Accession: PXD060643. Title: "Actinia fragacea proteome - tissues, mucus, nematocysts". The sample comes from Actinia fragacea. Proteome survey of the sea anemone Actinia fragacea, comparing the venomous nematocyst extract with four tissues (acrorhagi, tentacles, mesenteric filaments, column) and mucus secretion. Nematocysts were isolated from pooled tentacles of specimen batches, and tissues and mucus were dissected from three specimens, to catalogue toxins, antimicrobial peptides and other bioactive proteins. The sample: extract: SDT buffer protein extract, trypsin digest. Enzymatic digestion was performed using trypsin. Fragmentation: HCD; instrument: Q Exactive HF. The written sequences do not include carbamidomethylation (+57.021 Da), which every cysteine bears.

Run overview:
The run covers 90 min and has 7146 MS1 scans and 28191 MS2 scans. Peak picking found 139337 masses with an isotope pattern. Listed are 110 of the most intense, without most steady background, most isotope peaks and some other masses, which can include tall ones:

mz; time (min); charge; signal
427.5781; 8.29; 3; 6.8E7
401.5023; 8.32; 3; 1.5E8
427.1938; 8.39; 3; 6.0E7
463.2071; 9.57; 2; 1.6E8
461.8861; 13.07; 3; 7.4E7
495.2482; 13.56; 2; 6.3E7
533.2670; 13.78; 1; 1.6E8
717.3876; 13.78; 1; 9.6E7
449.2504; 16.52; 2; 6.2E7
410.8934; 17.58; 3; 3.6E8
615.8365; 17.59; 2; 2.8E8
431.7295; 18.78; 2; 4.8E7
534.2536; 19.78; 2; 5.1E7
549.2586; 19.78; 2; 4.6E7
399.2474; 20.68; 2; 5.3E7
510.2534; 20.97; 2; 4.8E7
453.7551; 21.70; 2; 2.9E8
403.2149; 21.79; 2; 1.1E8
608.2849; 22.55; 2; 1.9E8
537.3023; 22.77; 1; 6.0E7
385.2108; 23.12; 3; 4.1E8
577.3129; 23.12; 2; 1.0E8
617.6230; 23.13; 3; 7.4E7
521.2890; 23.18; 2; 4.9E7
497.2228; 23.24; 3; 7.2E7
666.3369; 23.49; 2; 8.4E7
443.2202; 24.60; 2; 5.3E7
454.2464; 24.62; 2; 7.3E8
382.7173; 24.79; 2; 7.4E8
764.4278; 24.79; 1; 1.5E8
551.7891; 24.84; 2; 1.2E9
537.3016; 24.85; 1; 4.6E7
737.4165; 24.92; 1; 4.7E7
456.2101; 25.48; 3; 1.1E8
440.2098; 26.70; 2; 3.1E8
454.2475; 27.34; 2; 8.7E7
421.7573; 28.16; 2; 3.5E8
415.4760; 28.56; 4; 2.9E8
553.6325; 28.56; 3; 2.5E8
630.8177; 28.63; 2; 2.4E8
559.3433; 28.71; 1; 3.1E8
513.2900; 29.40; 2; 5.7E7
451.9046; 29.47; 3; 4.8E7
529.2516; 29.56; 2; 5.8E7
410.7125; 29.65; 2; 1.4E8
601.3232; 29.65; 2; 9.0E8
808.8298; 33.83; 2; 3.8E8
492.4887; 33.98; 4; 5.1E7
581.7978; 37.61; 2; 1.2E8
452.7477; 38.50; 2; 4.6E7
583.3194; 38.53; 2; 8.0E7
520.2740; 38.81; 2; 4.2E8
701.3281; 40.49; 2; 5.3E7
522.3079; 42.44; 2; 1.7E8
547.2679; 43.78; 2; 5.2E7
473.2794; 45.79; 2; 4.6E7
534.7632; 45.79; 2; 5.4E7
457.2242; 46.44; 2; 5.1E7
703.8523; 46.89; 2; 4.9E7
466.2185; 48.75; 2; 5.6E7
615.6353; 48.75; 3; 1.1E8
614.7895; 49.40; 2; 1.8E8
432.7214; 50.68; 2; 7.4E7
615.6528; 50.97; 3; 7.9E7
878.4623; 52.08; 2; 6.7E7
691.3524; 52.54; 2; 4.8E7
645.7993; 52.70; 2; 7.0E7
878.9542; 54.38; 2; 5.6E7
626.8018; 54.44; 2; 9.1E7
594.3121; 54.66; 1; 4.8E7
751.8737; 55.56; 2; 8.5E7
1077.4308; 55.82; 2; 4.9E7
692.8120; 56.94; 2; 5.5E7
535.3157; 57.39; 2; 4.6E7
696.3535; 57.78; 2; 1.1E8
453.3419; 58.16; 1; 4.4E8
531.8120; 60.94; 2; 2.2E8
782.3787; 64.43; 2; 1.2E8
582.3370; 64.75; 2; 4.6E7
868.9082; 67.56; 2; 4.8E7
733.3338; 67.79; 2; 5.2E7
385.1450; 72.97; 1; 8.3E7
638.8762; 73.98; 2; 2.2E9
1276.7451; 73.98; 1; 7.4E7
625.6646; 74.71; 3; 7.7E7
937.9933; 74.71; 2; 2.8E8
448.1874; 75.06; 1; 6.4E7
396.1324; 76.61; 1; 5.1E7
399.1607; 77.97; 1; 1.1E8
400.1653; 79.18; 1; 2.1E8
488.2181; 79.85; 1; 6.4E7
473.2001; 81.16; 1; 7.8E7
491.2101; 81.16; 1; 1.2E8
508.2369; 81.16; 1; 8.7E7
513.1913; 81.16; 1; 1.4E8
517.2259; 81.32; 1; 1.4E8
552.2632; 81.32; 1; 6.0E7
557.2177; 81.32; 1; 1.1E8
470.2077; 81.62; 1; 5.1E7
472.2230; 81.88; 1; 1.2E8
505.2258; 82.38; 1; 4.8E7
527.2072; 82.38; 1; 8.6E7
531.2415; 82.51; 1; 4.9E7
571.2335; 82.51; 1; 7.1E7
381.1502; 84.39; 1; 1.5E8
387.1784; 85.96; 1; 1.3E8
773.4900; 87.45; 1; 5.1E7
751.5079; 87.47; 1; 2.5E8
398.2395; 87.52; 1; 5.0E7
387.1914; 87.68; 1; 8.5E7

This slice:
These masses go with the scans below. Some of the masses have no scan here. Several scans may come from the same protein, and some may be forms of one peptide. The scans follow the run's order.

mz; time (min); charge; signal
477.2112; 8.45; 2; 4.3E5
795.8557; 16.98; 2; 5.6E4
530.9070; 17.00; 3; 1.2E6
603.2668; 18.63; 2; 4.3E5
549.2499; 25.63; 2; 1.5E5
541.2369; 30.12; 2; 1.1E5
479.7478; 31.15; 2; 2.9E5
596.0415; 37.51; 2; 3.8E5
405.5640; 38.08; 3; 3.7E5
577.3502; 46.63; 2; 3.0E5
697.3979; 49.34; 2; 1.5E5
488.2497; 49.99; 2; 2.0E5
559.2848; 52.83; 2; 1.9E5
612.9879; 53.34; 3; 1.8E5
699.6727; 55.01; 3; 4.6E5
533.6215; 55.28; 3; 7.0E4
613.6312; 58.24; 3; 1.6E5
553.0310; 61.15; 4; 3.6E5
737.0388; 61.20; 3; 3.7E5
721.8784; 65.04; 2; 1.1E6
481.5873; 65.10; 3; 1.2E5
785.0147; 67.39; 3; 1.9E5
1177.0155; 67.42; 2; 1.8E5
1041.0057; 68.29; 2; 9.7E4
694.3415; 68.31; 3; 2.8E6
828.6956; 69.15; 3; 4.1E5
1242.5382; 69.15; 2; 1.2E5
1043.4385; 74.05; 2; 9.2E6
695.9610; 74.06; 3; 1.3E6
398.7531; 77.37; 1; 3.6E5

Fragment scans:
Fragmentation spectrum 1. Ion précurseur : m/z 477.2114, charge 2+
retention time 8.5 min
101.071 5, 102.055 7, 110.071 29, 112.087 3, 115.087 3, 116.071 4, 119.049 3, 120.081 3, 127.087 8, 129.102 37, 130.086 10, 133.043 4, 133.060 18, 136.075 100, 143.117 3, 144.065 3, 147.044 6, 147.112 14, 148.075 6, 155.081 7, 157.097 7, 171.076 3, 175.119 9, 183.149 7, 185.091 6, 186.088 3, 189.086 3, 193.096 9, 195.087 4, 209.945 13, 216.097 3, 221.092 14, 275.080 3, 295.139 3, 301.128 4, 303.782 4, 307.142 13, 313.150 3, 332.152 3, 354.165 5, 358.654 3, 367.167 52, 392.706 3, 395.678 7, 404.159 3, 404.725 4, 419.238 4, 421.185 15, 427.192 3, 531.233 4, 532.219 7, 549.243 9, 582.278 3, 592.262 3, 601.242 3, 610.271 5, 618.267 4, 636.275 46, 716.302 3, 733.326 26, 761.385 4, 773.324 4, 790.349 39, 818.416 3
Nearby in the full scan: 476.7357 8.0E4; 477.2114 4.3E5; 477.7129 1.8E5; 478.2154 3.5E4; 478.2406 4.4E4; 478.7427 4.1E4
Plausible peptides:
1. YGPSQNCK [almost certain, 99%]
Source protein: Collagen alpha-1(XII) chain-like isoform X3 (LOC116294037, A0A6P8HP21, Actinia tenebrosa)
Assignments: [(147.112, "y(1)"), (307.142, "y(2)"), (421.185, "y(3)"), (549.243, "y(4)"), (636.275, "y(5)"), (733.326, "y(6)"), (367.167, "y(6)²⁺"), (790.349, "y(7)"), (395.678, "y(7)²⁺"), (221.092, "b(2)"), (129.102, "y(1)-H2O"), (130.086, "y(1)-NH3"), (404.159, "y(3)-NH3"), (531.233, "y(4)-H2O"), (532.219, "y(4)-NH3"), (618.267, "y(5)-H2O"), (716.302, "y(6)-NH3"), (358.654, "y(6)-NH3²⁺"), (773.324, "y(7)-NH3"), (193.096, "a(2)"), (127.087, "int. GP-CO"), (155.081, "int. GP"), (157.097, "int. PS-CO"), (185.091, "int. PS"), (216.097, "int. SQ"), (275.080, "int. NC"), (295.139, "int. PSQ-H2O"), (313.150, "int. PSQ"), (427.192, "int. PSQN"), (101.071, "imm. Q"), (133.043, "imm. C(cam)"), (136.075, "imm. Y")]

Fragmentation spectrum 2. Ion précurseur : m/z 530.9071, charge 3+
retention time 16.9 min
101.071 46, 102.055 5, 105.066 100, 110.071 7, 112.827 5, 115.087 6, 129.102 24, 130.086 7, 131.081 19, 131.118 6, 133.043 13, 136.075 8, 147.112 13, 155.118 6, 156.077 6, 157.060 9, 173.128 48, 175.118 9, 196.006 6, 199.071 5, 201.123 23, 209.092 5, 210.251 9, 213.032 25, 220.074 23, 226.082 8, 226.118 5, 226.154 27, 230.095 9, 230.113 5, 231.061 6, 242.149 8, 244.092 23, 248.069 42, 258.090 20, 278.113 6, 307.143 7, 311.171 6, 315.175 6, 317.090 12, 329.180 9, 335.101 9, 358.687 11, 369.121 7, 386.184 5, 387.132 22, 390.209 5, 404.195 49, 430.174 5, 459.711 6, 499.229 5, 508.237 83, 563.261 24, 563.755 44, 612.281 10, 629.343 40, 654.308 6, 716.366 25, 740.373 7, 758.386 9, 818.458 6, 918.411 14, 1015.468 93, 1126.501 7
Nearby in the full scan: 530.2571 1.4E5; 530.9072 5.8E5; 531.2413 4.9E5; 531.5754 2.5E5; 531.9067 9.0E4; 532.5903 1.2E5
Plausible peptides:
1. SCSLQPCEPKPCK [almost certain, 99%]
Source protein: Coadhesin-like (LOC116291854, A0A6P8HJ95, Actinia tenebrosa)
Assignments: [(147.112, "y(1)"), (307.143, "y(2)"), (404.195, "y(3)"), (629.343, "y(5)"), (315.175, "y(5)²⁺"), (758.386, "y(6)"), (918.411, "y(7)"), (459.711, "y(7)²⁺"), (1015.468, "y(8)"), (508.237, "y(8)²⁺"), (248.069, "b(2)"), (335.101, "b(3)"), (129.102, "y(1)-H2O"), (130.086, "y(1)-NH3"), (386.184, "y(3)-H2O"), (740.373, "y(6)-H2O"), (499.229, "y(8)-H2O²⁺"), (1126.501, "y(9)-NH3"), (563.261, "y(9)-H2O²⁺"), (563.755, "y(9)-NH3²⁺"), (317.090, "b(3)-H2O"), (430.174, "b(4)-H2O"), (220.074, "a(2)"), (173.128, "int. SL-CO"), (201.123, "int. SL"), (226.118, "int. QP"), (226.154, "int. PK"), (230.095, "int. PC-CO"), (242.149, "int. LQ"), (258.090, "int. PC"), (311.171, "int. SLQ-H2O"), (329.180, "int. SLQ"), (369.121, "int. PCE-H2O"), (387.132, "int. PCE"), (612.281, "int. PCEPK"), (101.071, "imm. Q"), (102.055, "imm. E"), (133.043, "imm. C(cam)")]

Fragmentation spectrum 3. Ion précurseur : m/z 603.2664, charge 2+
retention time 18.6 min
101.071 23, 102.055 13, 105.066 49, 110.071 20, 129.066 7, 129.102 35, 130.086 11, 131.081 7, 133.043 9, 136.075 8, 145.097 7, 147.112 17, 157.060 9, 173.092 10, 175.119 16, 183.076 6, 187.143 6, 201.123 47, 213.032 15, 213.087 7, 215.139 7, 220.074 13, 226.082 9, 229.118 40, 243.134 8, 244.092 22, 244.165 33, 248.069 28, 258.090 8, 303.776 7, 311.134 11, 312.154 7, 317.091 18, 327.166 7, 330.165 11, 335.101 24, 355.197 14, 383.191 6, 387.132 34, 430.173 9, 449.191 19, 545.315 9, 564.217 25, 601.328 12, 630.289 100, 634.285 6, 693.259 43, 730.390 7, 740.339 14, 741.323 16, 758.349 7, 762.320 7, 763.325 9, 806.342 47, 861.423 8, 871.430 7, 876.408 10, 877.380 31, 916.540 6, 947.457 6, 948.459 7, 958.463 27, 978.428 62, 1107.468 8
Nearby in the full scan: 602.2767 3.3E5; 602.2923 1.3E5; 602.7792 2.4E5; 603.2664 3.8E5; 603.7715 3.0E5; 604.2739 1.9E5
Against scan 2, the neutral mass is about 385.18 Da lighter. Shared peaks include that scan's b(2), b(3) and y(1). Shifted by that mass: that scan's y(5) to 244.165 (y(2) here), y(8) to 630.289 (y(5) here).
Plausible peptides:
1. SCSLQPCEPK [almost certain, 99%]
Source protein: Coadhesin-like (LOC116291854, A0A6P8HJ95, Actinia tenebrosa)
Assignments: [(147.112, "y(1)"), (244.165, "y(2)"), (630.289, "y(5)"), (758.349, "y(6)"), (871.430, "y(7)"), (958.463, "y(8)"), (248.069, "b(2)"), (335.101, "b(3)"), (129.102, "y(1)-H2O"), (130.086, "y(1)-NH3"), (355.197, "y(3)-H2O"), (740.339, "y(6)-H2O"), (741.323, "y(6)-NH3"), (317.091, "b(3)-H2O"), (430.173, "b(4)-H2O"), (220.074, "a(2)"), (387.132, "int. PCE"), (101.071, "imm. Q"), (102.055, "imm. E"), (133.043, "imm. C(cam)")]

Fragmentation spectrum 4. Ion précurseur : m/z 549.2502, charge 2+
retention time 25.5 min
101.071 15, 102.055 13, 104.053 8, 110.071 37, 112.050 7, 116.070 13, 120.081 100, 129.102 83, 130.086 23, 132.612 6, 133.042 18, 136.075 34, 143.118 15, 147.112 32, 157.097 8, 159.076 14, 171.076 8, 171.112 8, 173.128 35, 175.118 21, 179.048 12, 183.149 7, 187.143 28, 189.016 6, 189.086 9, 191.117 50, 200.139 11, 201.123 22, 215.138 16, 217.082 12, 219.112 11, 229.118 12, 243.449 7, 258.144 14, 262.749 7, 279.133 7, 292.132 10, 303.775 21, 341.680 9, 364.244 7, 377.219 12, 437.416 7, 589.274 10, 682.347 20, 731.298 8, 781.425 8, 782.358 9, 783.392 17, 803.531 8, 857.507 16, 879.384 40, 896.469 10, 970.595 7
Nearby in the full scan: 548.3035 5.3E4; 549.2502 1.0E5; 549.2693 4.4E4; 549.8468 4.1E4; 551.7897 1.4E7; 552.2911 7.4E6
Plausible peptides: no confident match

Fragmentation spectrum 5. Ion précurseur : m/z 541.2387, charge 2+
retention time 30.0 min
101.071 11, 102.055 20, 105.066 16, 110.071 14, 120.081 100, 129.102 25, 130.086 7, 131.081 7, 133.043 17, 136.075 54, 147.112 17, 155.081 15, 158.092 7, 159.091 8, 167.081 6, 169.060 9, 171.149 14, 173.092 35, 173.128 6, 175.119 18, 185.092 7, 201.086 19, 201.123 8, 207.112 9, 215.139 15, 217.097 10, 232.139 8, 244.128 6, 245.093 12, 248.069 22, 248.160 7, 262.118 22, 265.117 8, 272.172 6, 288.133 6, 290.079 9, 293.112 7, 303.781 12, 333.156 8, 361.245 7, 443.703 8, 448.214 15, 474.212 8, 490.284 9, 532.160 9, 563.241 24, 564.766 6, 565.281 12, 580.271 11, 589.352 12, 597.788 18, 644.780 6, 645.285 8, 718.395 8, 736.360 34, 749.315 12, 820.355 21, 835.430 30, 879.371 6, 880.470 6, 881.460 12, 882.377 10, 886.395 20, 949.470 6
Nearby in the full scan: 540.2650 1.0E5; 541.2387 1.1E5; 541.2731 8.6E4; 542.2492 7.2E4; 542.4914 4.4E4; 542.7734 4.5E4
Plausible peptides:
1. FNAWDSEGR [almost certain, 99%]
Source protein: Calmodulin-like protein 12 (LOC116305655, A0A6P8IVY0, Actinia tenebrosa)
Assignments: [(175.119, "y(1)"), (232.139, "y(2)"), (448.214, "y(4)"), (563.241, "y(5)"), (749.315, "y(6)"), (820.355, "y(7)"), (262.118, "b(2)"), (333.156, "b(3)"), (158.092, "y(1)-NH3"), (245.093, "b(2)-NH3"), (102.055, "imm. E"), (120.081, "imm. F"), (159.091, "imm. W")]

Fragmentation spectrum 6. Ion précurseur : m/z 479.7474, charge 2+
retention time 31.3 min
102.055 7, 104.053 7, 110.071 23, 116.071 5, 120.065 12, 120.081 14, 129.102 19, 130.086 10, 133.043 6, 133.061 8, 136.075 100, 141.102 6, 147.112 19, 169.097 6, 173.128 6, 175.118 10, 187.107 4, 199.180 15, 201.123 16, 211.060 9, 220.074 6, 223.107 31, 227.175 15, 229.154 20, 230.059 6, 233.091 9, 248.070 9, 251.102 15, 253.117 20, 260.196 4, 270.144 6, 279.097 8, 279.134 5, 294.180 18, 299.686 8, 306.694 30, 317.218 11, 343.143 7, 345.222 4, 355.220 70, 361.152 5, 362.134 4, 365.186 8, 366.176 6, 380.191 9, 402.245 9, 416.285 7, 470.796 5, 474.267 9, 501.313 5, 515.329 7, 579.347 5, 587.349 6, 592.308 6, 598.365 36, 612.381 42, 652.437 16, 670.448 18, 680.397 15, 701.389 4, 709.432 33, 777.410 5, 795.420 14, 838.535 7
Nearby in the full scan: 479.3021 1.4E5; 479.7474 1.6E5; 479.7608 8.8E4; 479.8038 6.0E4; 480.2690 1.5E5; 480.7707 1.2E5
Plausible peptides:
1. YDTYVGIK [almost certain, 99%]
Source protein: Uncharacterized protein LOC116291263 (LOC116291263, A0A6P8HH42, Actinia tenebrosa)
Assignments: [(147.112, "y(1)"), (260.196, "y(2)"), (317.218, "y(3)"), (416.285, "y(4)"), (579.347, "y(5)"), (680.397, "y(6)"), (795.420, "y(7)"), (279.097, "b(2)"), (129.102, "y(1)-H2O"), (130.086, "y(1)-NH3"), (777.410, "y(7)-H2O"), (362.134, "b(3)-H2O"), (251.102, "a(2)"), (136.075, "imm. Y")]

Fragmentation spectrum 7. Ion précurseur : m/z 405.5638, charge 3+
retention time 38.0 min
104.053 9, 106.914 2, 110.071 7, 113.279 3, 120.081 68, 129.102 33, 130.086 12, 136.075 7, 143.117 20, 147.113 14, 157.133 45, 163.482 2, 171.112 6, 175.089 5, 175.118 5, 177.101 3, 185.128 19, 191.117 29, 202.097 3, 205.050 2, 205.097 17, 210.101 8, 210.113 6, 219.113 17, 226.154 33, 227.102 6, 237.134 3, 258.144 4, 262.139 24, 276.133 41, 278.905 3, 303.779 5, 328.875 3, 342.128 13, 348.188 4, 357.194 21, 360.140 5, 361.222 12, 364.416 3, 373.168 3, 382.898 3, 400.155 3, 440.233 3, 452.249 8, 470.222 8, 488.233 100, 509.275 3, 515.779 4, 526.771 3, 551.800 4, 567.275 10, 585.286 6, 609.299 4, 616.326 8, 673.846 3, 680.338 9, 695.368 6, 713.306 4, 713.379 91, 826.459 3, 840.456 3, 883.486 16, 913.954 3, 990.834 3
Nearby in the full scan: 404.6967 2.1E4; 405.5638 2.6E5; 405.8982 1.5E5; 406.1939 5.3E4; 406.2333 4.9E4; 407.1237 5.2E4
Plausible peptides: not identified

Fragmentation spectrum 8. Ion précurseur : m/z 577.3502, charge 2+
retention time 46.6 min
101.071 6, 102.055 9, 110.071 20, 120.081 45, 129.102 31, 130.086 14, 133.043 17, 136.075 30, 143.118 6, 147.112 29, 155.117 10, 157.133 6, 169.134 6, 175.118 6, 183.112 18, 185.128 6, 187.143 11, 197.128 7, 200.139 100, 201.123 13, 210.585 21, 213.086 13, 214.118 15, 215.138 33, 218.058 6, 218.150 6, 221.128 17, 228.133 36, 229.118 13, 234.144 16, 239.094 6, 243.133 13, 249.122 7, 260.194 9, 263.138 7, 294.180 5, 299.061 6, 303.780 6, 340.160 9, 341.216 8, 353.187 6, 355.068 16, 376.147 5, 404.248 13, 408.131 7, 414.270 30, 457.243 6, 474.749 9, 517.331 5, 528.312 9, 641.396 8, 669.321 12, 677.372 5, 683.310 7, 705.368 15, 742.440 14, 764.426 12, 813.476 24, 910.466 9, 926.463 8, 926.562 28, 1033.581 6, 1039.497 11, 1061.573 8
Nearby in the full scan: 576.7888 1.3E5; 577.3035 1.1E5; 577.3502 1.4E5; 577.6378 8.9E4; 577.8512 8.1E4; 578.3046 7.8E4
Plausible peptides:
1. NIIATLNPVAK [almost certain, 99%]
Source protein: Glutaminyl-peptide cyclotransferase (LOC116294918, A0A6P8I0R3, Actinia tenebrosa)
Assignments: [(147.112, "y(1)"), (218.150, "y(2)"), (414.270, "y(4)"), (528.312, "y(5)"), (641.396, "y(6)"), (742.440, "y(7)"), (813.476, "y(8)"), (926.562, "y(9)"), (228.133, "b(2)"), (341.216, "b(3)"), (129.102, "y(1)-H2O"), (130.086, "y(1)-NH3"), (201.123, "y(2)-NH3"), (200.139, "a(2)")]

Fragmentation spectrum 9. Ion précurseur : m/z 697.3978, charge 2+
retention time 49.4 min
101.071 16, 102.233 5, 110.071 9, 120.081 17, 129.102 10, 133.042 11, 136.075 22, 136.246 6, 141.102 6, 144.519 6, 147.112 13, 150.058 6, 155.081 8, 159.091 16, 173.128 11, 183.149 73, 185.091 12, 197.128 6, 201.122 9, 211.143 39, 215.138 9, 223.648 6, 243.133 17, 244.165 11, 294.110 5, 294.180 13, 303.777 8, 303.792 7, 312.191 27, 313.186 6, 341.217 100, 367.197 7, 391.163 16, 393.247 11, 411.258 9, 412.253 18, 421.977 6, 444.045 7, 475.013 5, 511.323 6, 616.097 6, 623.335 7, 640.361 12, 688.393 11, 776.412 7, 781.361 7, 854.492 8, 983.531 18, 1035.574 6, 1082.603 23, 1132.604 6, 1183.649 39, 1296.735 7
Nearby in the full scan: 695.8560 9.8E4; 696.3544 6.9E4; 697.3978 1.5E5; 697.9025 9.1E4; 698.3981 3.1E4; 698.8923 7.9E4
Plausible peptides: no reliable match

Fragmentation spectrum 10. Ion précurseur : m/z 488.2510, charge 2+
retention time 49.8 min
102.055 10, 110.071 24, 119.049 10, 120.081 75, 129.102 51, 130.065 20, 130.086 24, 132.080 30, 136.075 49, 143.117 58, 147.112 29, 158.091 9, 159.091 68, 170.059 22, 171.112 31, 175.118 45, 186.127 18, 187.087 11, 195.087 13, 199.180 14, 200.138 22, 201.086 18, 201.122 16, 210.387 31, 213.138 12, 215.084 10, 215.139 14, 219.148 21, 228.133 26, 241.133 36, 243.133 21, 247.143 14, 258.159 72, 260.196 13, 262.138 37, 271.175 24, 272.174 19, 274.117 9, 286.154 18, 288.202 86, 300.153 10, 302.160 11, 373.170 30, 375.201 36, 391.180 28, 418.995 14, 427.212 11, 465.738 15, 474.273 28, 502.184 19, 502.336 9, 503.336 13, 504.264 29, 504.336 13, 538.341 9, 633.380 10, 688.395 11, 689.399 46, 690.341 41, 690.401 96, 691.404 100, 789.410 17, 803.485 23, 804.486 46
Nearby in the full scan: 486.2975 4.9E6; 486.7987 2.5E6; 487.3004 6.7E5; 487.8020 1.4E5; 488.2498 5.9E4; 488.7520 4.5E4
Plausible peptides:
1. WVWIEDK [almost certain, 99%]
Source protein: Coadhesin-like (LOC116291854, A0A6P8HJ95, Actinia tenebrosa)
Assignments: [(147.112, "y(1)"), (262.138, "y(2)"), (391.180, "y(3)"), (504.264, "y(4)"), (690.341, "y(5)"), (789.410, "y(6)"), (286.154, "b(2)"), (129.102, "y(1)-H2O"), (130.086, "y(1)-NH3"), (373.170, "y(3)-H2O"), (258.159, "a(2)"), (102.055, "imm. E"), (159.091, "imm. W")]

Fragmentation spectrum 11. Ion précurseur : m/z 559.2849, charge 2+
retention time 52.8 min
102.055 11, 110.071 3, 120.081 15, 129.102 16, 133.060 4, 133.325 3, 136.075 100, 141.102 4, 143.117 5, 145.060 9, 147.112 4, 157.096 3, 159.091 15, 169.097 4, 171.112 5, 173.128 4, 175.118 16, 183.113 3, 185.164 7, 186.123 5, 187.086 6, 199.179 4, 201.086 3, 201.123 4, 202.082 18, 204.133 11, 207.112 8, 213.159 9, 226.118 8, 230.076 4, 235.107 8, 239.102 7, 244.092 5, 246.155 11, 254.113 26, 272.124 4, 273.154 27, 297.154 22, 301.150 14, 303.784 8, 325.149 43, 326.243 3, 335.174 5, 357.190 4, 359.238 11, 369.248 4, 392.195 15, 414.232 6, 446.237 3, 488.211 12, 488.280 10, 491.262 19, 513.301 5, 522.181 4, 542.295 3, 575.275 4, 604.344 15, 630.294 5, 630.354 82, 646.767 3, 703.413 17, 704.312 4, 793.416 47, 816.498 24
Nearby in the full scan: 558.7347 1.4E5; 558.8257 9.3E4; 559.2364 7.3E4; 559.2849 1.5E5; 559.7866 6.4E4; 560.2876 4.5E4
Plausible peptides:
1. (pyro)-QAAAYAAELAR [almost certain, 99%]
Source protein: Uncharacterized protein LOC116296441 (LOC116296441, A0A6P8HYA7, Actinia tenebrosa)
Assignments: [(175.118, "y(1)"), (246.155, "y(2)"), (359.238, "y(3)"), (488.280, "y(4)"), (630.354, "y(6)"), (793.416, "y(7)"), (254.113, "b(3)"), (325.149, "b(4)"), (488.211, "b(5)"), (542.295, "y(5)-NH3"), (226.118, "a(3)"), (297.154, "a(4)"), (201.086, "int. AE"), (207.112, "int. AY-CO"), (235.107, "int. AY"), (272.124, "int. AAE"), (102.055, "imm. E"), (136.075, "imm. Y")]
Probable co-eluting peptide: SGGVLVIVGMGK, 2+, precursor 558.83. Ions: b(2) 145.060, y(1) 147.112, b(3) 202.082, y(2) 204.133, b(4) 301.150, y(3) 335.174, y(4) 392.195, b(5) 414.232, y(5) 491.262, b(6) 513.301, y(6) 604.344, y(7) 703.413, y(8) 816.498

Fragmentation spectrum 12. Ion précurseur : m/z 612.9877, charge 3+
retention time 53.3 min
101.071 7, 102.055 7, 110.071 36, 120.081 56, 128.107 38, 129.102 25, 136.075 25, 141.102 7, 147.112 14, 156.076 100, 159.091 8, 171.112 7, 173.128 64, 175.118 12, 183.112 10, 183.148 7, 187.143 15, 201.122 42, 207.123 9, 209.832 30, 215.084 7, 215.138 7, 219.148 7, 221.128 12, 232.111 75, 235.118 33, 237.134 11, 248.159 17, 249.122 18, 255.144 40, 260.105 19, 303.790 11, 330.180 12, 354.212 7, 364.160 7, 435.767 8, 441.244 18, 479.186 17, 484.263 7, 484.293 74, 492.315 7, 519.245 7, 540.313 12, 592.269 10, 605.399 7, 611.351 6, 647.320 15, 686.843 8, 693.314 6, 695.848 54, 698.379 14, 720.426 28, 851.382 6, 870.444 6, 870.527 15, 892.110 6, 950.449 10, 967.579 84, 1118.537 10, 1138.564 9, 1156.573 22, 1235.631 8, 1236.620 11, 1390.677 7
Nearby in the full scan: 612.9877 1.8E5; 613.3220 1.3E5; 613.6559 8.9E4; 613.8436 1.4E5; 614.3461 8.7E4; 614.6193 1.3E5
Plausible peptides:
1. VTFVPHEDLTSAVSVVH [almost certain, 99%]
Source protein: NPC intracellular cholesterol transporter 2-like (LOC116295019, A0A6P8HQC9, Actinia tenebrosa)
Assignments: [(156.076, "y(1)"), (255.144, "y(2)"), (354.212, "y(3)"), (441.244, "y(4)"), (221.128, "y(4)²⁺"), (540.313, "y(5)"), (611.351, "y(6)"), (698.379, "y(7)"), (1156.573, "y(11)"), (647.320, "y(12)²⁺"), (1390.677, "y(13)"), (695.848, "y(13)²⁺"), (201.122, "b(2)"), (237.134, "y(2)-H2O"), (1138.564, "y(11)-H2O"), (686.843, "y(13)-H2O²⁺"), (183.112, "b(2)-H2O"), (330.180, "b(3)-H2O"), (173.128, "a(2)"), (171.112, "int. AV"), (187.143, "int. LT-CO"), (207.123, "int. PH-CO"), (215.138, "int. LT"), (235.118, "int. PH"), (249.122, "int. TF"), (364.160, "int. PHE"), (479.186, "int. PHED"), (592.269, "int. PHEDL"), (693.314, "int. PHEDLT"), (102.055, "imm. E"), (110.071, "imm. H"), (120.081, "imm. F")]

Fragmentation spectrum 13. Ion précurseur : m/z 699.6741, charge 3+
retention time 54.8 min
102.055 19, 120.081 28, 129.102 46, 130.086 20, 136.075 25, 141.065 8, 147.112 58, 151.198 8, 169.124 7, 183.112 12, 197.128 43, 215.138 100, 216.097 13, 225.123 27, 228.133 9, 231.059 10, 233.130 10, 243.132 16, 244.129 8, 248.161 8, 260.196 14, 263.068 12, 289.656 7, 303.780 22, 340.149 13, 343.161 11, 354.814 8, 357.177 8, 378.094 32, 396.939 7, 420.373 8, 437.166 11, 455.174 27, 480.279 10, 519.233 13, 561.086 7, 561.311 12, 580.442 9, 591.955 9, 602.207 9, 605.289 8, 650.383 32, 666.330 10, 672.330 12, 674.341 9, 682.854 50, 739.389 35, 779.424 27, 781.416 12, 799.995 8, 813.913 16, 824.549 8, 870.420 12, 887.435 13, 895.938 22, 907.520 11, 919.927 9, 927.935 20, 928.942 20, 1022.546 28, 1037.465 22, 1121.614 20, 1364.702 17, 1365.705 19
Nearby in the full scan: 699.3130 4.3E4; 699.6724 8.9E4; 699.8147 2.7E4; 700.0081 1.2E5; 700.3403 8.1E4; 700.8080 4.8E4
Plausible peptides:
1. ELDDM(ox)INEVDKEGLGYIK [almost certain, 99%]
Source protein: Calmodulin-like protein 12 (LOC116305655, A0A6P8IVY0, Actinia tenebrosa)
Assignments: [(147.112, "y(1)"), (260.196, "y(2)"), (480.279, "y(4)"), (650.383, "y(6)"), (779.424, "y(7)"), (907.520, "y(8)"), (1022.546, "y(9)"), (1121.614, "y(10)"), (561.311, "y(10)²⁺"), (1364.702, "y(12)"), (682.854, "y(12)²⁺"), (739.389, "y(13)²⁺"), (870.420, "y(15)²⁺"), (927.935, "y(16)²⁺"), (243.132, "b(2)"), (129.102, "y(1)-H2O"), (130.086, "y(1)-NH3"), (674.341, "y(12)-NH3²⁺"), (895.938, "y(16)-CH4SO²⁺"), (225.123, "b(2)-H2O"), (340.149, "b(3)-H2O"), (455.174, "b(4)-H2O"), (602.207, "b(5)-H2O"), (102.055, "a(1)"), (215.138, "a(2)"), (228.133, "int. IN"), (231.059, "int. DD"), (244.129, "int. DK"), (263.068, "int. DM(ox)"), (343.161, "int. NEV"), (357.177, "int. INE"), (378.094, "int. DDM(ox)"), (136.075, "imm. Y"), (1365.705, "y(12)+i")]

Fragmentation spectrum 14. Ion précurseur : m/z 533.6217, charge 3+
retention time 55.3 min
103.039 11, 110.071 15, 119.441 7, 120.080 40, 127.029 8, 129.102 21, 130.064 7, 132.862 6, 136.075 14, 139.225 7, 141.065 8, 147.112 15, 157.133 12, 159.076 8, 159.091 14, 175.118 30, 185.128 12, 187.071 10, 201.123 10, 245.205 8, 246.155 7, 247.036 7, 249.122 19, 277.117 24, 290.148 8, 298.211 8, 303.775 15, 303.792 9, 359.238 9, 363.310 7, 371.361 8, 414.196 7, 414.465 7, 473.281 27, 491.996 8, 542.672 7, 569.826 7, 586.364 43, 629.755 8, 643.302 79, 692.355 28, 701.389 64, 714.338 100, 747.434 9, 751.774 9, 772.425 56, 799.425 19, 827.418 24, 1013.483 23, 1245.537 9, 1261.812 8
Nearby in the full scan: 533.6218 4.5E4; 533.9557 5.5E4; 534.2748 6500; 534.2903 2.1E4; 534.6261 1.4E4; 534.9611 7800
Plausible peptides:
1. RELEDALADLNIAR [almost certain, 99%]
Source protein: Tropomyosin-1-like (LOC116307355, A0A6P8J928, Actinia tenebrosa)
Assignments: [(175.118, "y(1)"), (246.155, "y(2)"), (359.238, "y(3)"), (473.281, "y(4)"), (586.364, "y(5)"), (701.389, "y(6)"), (772.425, "y(7)"), (643.302, "b(5)"), (714.338, "b(6)"), (827.418, "b(7)"), (1013.483, "b(9)"), (799.425, "a(7)"), (157.133, "int. AL-CO"), (159.076, "int. DA-CO"), (185.128, "int. AL"), (187.071, "int. DA"), (414.196, "int. ADLN")]

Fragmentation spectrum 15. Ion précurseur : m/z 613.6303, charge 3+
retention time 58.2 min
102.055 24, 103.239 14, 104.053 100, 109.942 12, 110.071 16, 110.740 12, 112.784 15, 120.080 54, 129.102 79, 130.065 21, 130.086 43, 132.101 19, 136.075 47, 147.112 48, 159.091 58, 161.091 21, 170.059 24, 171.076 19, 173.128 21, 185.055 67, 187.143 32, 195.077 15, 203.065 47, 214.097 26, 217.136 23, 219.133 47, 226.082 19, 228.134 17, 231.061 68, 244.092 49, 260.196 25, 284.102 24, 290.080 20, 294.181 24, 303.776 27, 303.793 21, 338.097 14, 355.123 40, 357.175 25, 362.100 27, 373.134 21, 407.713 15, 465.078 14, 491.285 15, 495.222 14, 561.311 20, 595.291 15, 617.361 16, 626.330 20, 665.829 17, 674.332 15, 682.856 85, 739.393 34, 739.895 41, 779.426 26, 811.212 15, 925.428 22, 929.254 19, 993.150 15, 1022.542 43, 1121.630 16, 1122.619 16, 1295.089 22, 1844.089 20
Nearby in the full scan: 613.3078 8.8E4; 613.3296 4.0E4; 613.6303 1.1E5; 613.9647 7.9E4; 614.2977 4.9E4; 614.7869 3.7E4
Plausible peptides: no reliable match

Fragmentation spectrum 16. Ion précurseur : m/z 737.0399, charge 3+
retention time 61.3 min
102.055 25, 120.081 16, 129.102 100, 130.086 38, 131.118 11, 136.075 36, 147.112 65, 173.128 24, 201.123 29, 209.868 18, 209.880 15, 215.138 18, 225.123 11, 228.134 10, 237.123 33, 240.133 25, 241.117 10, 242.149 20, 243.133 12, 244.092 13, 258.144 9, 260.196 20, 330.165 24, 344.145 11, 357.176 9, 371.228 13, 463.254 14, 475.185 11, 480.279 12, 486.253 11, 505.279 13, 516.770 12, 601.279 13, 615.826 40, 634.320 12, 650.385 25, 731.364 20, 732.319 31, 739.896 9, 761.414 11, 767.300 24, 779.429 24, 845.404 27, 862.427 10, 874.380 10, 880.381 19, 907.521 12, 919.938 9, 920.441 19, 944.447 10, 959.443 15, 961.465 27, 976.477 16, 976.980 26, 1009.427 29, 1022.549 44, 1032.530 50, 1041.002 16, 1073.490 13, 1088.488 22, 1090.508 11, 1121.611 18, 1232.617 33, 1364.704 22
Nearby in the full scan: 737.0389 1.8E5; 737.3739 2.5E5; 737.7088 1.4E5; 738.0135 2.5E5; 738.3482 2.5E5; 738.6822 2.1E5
Against scan 13, this peptide measures about 112.10 Da heavier. Recurring here: scan 13's y(2), y(4), y(6), y(7), y(8), y(9), y(10) and y(12).
Plausible peptides:
1. KELDDMINEVDKEGLGYIK [almost certain, 99%]
Source protein: Calmodulin-like protein 12 (LOC116305655, A0A6P8IVY0, Actinia tenebrosa)
Assignments: [(147.112, "y(1)"), (260.196, "y(2)"), (480.279, "y(4)"), (650.385, "y(6)"), (779.429, "y(7)"), (907.521, "y(8)"), (1022.549, "y(9)"), (1121.611, "y(10)"), (1364.704, "y(12)"), (862.427, "y(15)²⁺"), (919.938, "y(16)²⁺"), (976.477, "y(17)²⁺"), (1041.002, "y(18)²⁺"), (258.144, "b(2)"), (371.228, "b(3)"), (486.253, "b(4)"), (601.279, "b(5)"), (732.319, "b(6)"), (845.404, "b(7)"), (959.443, "b(8)"), (1088.488, "b(9)"), (129.102, "y(1)-H2O"), (130.086, "y(1)-NH3"), (463.254, "y(4)-NH3"), (761.414, "y(7)-H2O"), (240.133, "b(2)-H2O"), (241.117, "b(2)-NH3"), (731.364, "p-NH3³⁺"), (215.138, "int. EL-CO"), (225.123, "int. EL-H2O"), (228.134, "int. IN"), (243.133, "int. EL"), (244.092, "int. NE"), (344.145, "int. LDD"), (357.176, "int. INE"), (475.185, "int. LDDM"), (102.055, "imm. E"), (136.075, "imm. Y"), (920.441, "y(16)²⁺+i"), (976.980, "y(17)²⁺+i")]
Probable co-eluting peptide: KFESDCIELENNVENLMK, 3+, precursor 738.01. Ions: y(4) 505.279, y(5) 634.320, b(6) 767.300, b(7) 880.381, b(8) 1009.427, y(9) 1090.508

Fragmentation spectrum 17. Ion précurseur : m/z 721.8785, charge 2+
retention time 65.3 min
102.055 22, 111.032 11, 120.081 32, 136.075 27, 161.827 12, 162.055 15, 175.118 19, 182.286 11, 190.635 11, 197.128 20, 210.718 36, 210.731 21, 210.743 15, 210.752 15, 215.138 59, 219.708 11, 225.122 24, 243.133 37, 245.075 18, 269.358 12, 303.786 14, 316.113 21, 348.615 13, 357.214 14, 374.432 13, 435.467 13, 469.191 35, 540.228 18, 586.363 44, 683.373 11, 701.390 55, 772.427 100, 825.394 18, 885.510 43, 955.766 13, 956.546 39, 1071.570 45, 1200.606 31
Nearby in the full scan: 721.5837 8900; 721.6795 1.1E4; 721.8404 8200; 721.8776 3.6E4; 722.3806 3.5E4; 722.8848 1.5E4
Relative to scan 14, the neutral mass is about 156.10 Da lighter. Recurring here: scan 14's y(1), y(5), y(6) and y(7).
Plausible peptides:
1. ELEDALADLNIAR [almost certain, 99%]
Source protein: Tropomyosin-1-like (LOC116307355, A0A6P8J928, Actinia tenebrosa)
Assignments: [(175.118, "y(1)"), (586.363, "y(5)"), (701.390, "y(6)"), (772.427, "y(7)"), (885.510, "y(8)"), (956.546, "y(9)"), (1071.570, "y(10)"), (1200.606, "y(11)"), (243.133, "b(2)"), (683.373, "y(6)-H2O"), (225.122, "b(2)-H2O"), (469.191, "b(4)-H2O"), (540.228, "b(5)-H2O"), (102.055, "a(1)"), (215.138, "a(2)"), (245.075, "int. ED"), (316.113, "int. EDA")]

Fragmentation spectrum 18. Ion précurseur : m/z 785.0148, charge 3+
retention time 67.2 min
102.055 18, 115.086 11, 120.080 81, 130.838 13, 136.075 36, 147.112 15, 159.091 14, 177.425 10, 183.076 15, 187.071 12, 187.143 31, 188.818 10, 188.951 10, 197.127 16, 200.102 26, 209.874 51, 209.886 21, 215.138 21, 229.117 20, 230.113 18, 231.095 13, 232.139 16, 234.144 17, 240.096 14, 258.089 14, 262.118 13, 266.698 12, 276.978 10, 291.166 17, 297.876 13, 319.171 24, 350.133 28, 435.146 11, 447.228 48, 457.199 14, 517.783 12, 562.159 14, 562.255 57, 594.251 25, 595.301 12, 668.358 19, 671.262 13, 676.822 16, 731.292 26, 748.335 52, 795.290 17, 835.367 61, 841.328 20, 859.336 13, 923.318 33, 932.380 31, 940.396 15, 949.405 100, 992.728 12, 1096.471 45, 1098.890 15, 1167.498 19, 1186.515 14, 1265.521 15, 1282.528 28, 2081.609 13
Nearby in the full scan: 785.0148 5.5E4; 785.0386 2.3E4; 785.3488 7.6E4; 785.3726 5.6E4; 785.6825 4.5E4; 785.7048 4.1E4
Plausible peptides:
1. AQEQEEGSVLDAFNSWDQSGR [almost certain, 99%]
Source protein: Calmodulin-like protein 12 (LOC116305655, A0A6P8IVY0, Actinia tenebrosa)
Assignments: [(232.139, "y(2)"), (319.171, "y(3)"), (447.228, "y(4)"), (562.255, "y(5)"), (748.335, "y(6)"), (835.367, "y(7)"), (949.405, "y(8)"), (1096.471, "y(9)"), (1167.498, "y(10)"), (1282.528, "y(11)"), (200.102, "b(2)"), (457.199, "b(4)"), (859.336, "b(8)"), (1186.515, "b(11)"), (932.380, "y(8)-NH3"), (1265.521, "y(11)-NH3"), (183.076, "b(2)-NH3"), (841.328, "b(8)-H2O"), (940.396, "b(9)-H2O"), (187.071, "int. EG"), (229.117, "int. LD"), (262.118, "int. FN"), (102.055, "imm. E"), (120.080, "imm. F"), (159.091, "imm. W")]

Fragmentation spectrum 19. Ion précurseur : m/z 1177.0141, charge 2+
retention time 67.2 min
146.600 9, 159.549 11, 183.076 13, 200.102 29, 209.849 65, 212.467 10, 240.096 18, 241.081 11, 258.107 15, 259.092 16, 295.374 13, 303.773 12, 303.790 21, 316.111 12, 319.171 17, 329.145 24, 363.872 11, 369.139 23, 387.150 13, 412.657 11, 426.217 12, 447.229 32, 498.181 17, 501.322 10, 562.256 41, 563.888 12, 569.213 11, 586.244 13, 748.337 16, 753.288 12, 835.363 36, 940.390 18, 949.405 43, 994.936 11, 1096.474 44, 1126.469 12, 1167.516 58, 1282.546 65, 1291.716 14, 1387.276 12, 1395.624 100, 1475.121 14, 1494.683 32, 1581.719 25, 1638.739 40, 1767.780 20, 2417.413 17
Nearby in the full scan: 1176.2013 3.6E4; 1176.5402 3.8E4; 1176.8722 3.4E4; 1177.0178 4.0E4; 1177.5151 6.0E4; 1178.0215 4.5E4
Same neutral mass as scan 18, at another charge and at about the same time. Shared peaks include that scan's y(4), y(5), y(6), y(7), y(8), y(9), y(10) and y(11).
Plausible peptides:
1. AQEQEEGSVLDAFNSWDQSGR [almost certain, 99%]
Source protein: Calmodulin-like protein 12 (LOC116305655, A0A6P8IVY0, Actinia tenebrosa)
Assignments: [(319.171, "y(3)"), (447.229, "y(4)"), (562.256, "y(5)"), (748.337, "y(6)"), (835.363, "y(7)"), (949.405, "y(8)"), (1096.474, "y(9)"), (1167.516, "y(10)"), (1282.546, "y(11)"), (1395.624, "y(12)"), (1494.683, "y(13)"), (1581.719, "y(14)"), (1638.739, "y(15)"), (1767.780, "y(16)"), (200.102, "b(2)"), (329.145, "b(3)"), (586.244, "b(5)"), (183.076, "b(2)-NH3"), (569.213, "b(5)-NH3"), (940.390, "b(9)-H2O"), (240.096, "int. QE-H2O"), (241.081, "int. EE-H2O"), (258.107, "int. QE"), (259.092, "int. EE"), (316.111, "int. EEG"), (369.139, "int. EQE-H2O"), (387.150, "int. EQE")]

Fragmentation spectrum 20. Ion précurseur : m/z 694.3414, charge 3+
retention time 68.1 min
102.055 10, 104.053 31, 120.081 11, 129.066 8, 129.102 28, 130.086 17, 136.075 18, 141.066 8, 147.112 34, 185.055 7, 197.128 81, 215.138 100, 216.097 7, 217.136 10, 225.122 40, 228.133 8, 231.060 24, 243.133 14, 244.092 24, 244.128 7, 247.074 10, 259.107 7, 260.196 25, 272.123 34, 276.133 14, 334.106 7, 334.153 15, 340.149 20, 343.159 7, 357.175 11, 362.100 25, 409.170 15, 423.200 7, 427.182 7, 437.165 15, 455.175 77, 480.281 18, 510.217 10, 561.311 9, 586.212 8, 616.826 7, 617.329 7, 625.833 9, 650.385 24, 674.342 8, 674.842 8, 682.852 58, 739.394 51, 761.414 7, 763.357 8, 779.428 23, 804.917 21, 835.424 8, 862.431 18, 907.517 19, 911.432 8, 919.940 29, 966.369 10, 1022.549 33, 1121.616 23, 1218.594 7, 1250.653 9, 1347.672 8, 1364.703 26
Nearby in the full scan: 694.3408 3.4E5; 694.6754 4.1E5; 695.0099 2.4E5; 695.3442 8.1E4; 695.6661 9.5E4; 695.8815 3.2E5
Compared with scan 13, the neutral mass is about 16.00 Da lighter. The peaks in common include scan 13's y(7), y(8), y(9), y(10), y(10)²⁺, y(12), y(12)²⁺ and y(13)²⁺. Shifted by that mass, divided by the ion's charge: that scan's y(15)²⁺ to 862.431, y(16)²⁺ to 919.940.
Plausible peptides:
1. ELDDMINEVDKEGLGYIK [almost certain, 99%]
Source protein: Calmodulin-like protein 12 (LOC116305655, A0A6P8IVY0, Actinia tenebrosa)
Assignments: [(147.112, "y(1)"), (260.196, "y(2)"), (480.281, "y(4)"), (650.385, "y(6)"), (779.428, "y(7)"), (907.517, "y(8)"), (1022.549, "y(9)"), (1121.616, "y(10)"), (561.311, "y(10)²⁺"), (1250.653, "y(11)"), (625.833, "y(11)²⁺"), (1364.703, "y(12)"), (682.852, "y(12)²⁺"), (739.394, "y(13)²⁺"), (804.917, "y(14)²⁺"), (862.431, "y(15)²⁺"), (919.940, "y(16)²⁺"), (243.133, "b(2)"), (129.102, "y(1)-H2O"), (130.086, "y(1)-NH3"), (761.414, "y(7)-H2O"), (616.826, "y(11)-H2O²⁺"), (1347.672, "y(12)-NH3"), (674.342, "y(12)-NH3²⁺"), (225.122, "b(2)-H2O"), (340.149, "b(3)-H2O"), (455.175, "b(4)-H2O"), (586.212, "b(5)-H2O"), (102.055, "a(1)"), (215.138, "a(2)"), (216.097, "int. NE-CO"), (228.133, "int. IN"), (231.060, "int. DD"), (244.092, "int. NE"), (244.128, "int. DK"), (247.074, "int. DM"), (343.159, "int. NEV"), (357.175, "int. INE"), (362.100, "int. DDM"), (104.053, "imm. M"), (136.075, "imm. Y"), (617.329, "y(11)-H2O²⁺+i"), (674.842, "y(12)-NH3²⁺+i")]

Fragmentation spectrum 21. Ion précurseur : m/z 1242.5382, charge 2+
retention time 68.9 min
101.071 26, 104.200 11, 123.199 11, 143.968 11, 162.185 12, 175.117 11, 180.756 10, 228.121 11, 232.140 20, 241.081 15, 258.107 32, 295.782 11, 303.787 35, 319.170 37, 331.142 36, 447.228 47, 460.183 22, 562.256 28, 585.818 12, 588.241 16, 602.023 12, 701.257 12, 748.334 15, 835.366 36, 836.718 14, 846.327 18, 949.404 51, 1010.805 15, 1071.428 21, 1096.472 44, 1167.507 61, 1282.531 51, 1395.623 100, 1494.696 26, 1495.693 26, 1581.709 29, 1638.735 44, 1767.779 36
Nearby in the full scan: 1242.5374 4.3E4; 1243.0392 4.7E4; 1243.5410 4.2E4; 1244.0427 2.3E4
Against scan 18, the neutral mass is about 131.04 Da heavier. The peaks in common include that scan's y(4), y(5), y(6), y(7), y(8), y(9), y(10) and y(11). Moved by the same mass: that scan's b(2) to 331.142 (b(3) here), b(4) to 588.241 (b(5) here).
Plausible peptides:
1. MAQEQEEGSVLDAFNSWDQSGR [almost certain, 99%]
Source protein: Calmodulin-like protein 12 (LOC116305655, A0A6P8IVY0, Actinia tenebrosa)
Assignments: [(175.117, "y(1)"), (232.140, "y(2)"), (319.170, "y(3)"), (447.228, "y(4)"), (562.256, "y(5)"), (748.334, "y(6)"), (835.366, "y(7)"), (949.404, "y(8)"), (1096.472, "y(9)"), (1167.507, "y(10)"), (1282.531, "y(11)"), (1395.623, "y(12)"), (1494.696, "y(13)"), (1581.709, "y(14)"), (1638.735, "y(15)"), (1767.779, "y(16)"), (331.142, "b(3)"), (460.183, "b(4)"), (588.241, "b(5)"), (846.327, "b(7)"), (1071.428, "b(10)-H2O"), (258.107, "int. QE"), (101.071, "imm. Q"), (1495.693, "y(13)+i")]

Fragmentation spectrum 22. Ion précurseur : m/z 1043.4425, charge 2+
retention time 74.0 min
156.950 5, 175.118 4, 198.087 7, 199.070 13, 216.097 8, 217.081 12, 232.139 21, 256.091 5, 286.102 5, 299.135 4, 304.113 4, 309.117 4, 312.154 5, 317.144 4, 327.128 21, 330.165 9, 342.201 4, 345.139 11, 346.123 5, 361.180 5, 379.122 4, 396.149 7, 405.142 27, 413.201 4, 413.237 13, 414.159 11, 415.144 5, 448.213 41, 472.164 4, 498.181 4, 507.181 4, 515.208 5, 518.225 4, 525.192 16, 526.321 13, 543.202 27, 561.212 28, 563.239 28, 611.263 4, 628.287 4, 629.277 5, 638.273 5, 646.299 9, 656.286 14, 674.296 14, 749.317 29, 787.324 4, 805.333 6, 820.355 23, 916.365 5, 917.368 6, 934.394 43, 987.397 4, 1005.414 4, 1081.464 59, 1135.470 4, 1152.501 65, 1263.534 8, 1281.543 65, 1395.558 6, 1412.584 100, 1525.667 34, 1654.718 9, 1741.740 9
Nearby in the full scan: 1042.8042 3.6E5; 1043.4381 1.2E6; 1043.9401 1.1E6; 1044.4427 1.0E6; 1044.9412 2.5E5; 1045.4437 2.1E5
Compared with scan 5, the neutral mass is about 1004.41 Da heavier. Shared peaks include that scan's y(1), y(2), y(4), y(5), y(6) and y(7).
Plausible peptides:
1. AGSESEIMEAFNAWDSEGR [almost certain, 99%]
Source protein: Calmodulin-like protein 12 (LOC116305655, A0A6P8IVY0, Actinia tenebrosa)
Assignments: [(175.118, "y(1)"), (232.139, "y(2)"), (361.180, "y(3)"), (448.213, "y(4)"), (563.239, "y(5)"), (749.317, "y(6)"), (820.355, "y(7)"), (1081.464, "y(9)"), (1281.543, "y(11)"), (1412.584, "y(12)"), (1525.667, "y(13)"), (1654.718, "y(14)"), (1741.740, "y(15)"), (216.097, "b(3)"), (345.139, "b(4)"), (561.212, "b(6)"), (674.296, "b(7)"), (805.333, "b(8)"), (1005.414, "b(10)"), (917.368, "y(8)-NH3"), (1135.470, "y(10)-NH3"), (1263.534, "y(11)-H2O"), (1395.558, "y(12)-NH3"), (198.087, "b(3)-H2O"), (327.128, "b(4)-H2O"), (414.159, "b(5)-H2O"), (543.202, "b(6)-H2O"), (656.286, "b(7)-H2O"), (787.324, "b(8)-H2O"), (916.365, "b(9)-H2O"), (987.397, "b(10)-H2O"), (317.144, "a(4)"), (646.299, "a(7)"), (199.070, "int. SE-H2O"), (217.081, "int. SE"), (286.102, "int. SES-H2O"), (304.113, "int. SES"), (312.154, "int. SEI-H2O"), (330.165, "int. SEI"), (346.123, "int. ESE")]

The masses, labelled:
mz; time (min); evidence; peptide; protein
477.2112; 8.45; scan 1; YGPSQNCK; Collagen alpha-1(XII) chain-like isoform X3 (A0A6P8HP21)
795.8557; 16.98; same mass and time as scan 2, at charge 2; SCSLQPCEPKPCK; Coadhesin-like (A0A6P8HJ95)
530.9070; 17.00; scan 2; SCSLQPCEPKPCK; Coadhesin-like (A0A6P8HJ95)
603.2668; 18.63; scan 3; SCSLQPCEPK; Coadhesin-like (A0A6P8HJ95)
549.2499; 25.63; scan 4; unknown; -
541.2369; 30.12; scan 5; FNAWDSEGR; Calmodulin-like protein 12 (A0A6P8IVY0)
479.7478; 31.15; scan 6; YDTYVGIK; Uncharacterized protein LOC116291263 (A0A6P8HH42)
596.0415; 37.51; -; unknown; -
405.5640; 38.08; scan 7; unknown; -
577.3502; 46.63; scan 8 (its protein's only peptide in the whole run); NIIATLNPVAK; Glutaminyl-peptide cyclotransferase (A0A6P8I0R3) (rests on one peptide)
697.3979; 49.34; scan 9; unknown; -
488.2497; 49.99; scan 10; WVWIEDK; Coadhesin-like (A0A6P8HJ95)
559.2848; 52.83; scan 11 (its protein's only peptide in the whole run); (pyro)-QAAAYAAELAR; Uncharacterized protein LOC116296441 (A0A6P8HYA7) (rests on one peptide)
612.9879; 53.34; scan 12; VTFVPHEDLTSAVSVVH; NPC intracellular cholesterol transporter 2-like (A0A6P8HQC9)
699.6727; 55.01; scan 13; ELDDM(ox)INEVDKEGLGYIK; Calmodulin-like protein 12 (A0A6P8IVY0)
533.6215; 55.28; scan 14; RELEDALADLNIAR; Tropomyosin-1-like (A0A6P8J928)
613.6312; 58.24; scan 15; unknown; -
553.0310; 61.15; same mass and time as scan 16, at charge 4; KELDDMINEVDKEGLGYIK; Calmodulin-like protein 12 (A0A6P8IVY0)
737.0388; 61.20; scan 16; KELDDMINEVDKEGLGYIK; Calmodulin-like protein 12 (A0A6P8IVY0)
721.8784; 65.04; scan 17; ELEDALADLNIAR; Tropomyosin-1-like (A0A6P8J928)
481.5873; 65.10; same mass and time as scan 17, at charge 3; ELEDALADLNIAR; Tropomyosin-1-like (A0A6P8J928)
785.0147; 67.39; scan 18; AQEQEEGSVLDAFNSWDQSGR; Calmodulin-like protein 12 (A0A6P8IVY0)
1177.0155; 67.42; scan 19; AQEQEEGSVLDAFNSWDQSGR; Calmodulin-like protein 12 (A0A6P8IVY0)
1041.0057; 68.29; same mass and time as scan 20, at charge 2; ELDDMINEVDKEGLGYIK; Calmodulin-like protein 12 (A0A6P8IVY0)
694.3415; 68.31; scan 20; ELDDMINEVDKEGLGYIK; Calmodulin-like protein 12 (A0A6P8IVY0)
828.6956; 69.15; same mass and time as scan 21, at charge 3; MAQEQEEGSVLDAFNSWDQSGR; Calmodulin-like protein 12 (A0A6P8IVY0)
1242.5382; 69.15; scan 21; MAQEQEEGSVLDAFNSWDQSGR; Calmodulin-like protein 12 (A0A6P8IVY0)
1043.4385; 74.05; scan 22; AGSESEIMEAFNAWDSEGR; Calmodulin-like protein 12 (A0A6P8IVY0)
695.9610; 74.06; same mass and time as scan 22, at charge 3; AGSESEIMEAFNAWDSEGR; Calmodulin-like protein 12 (A0A6P8IVY0)
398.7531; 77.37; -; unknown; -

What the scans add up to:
- Scans 2, 3 and 10: 3 peptides of Coadhesin-like (LOC116291854, A0A6P8HJ95, Actinia tenebrosa). These scans cover residues 572-584 and 593-599 of its 611 residues.
- Scans 5, 13, 16, 18, 19, 20, 21 and 22: 6 peptides of Calmodulin-like protein 12 (LOC116305655, A0A6P8IVY0, Actinia tenebrosa). These scans cover residues 79-100, 228-246 and 260-278 of its 327 residues.
- Scans 14 and 17: 2 peptides of Tropomyosin-1-like (LOC116307355, A0A6P8J928, Actinia tenebrosa). These scans cover residues 230-243 of its 244 residues.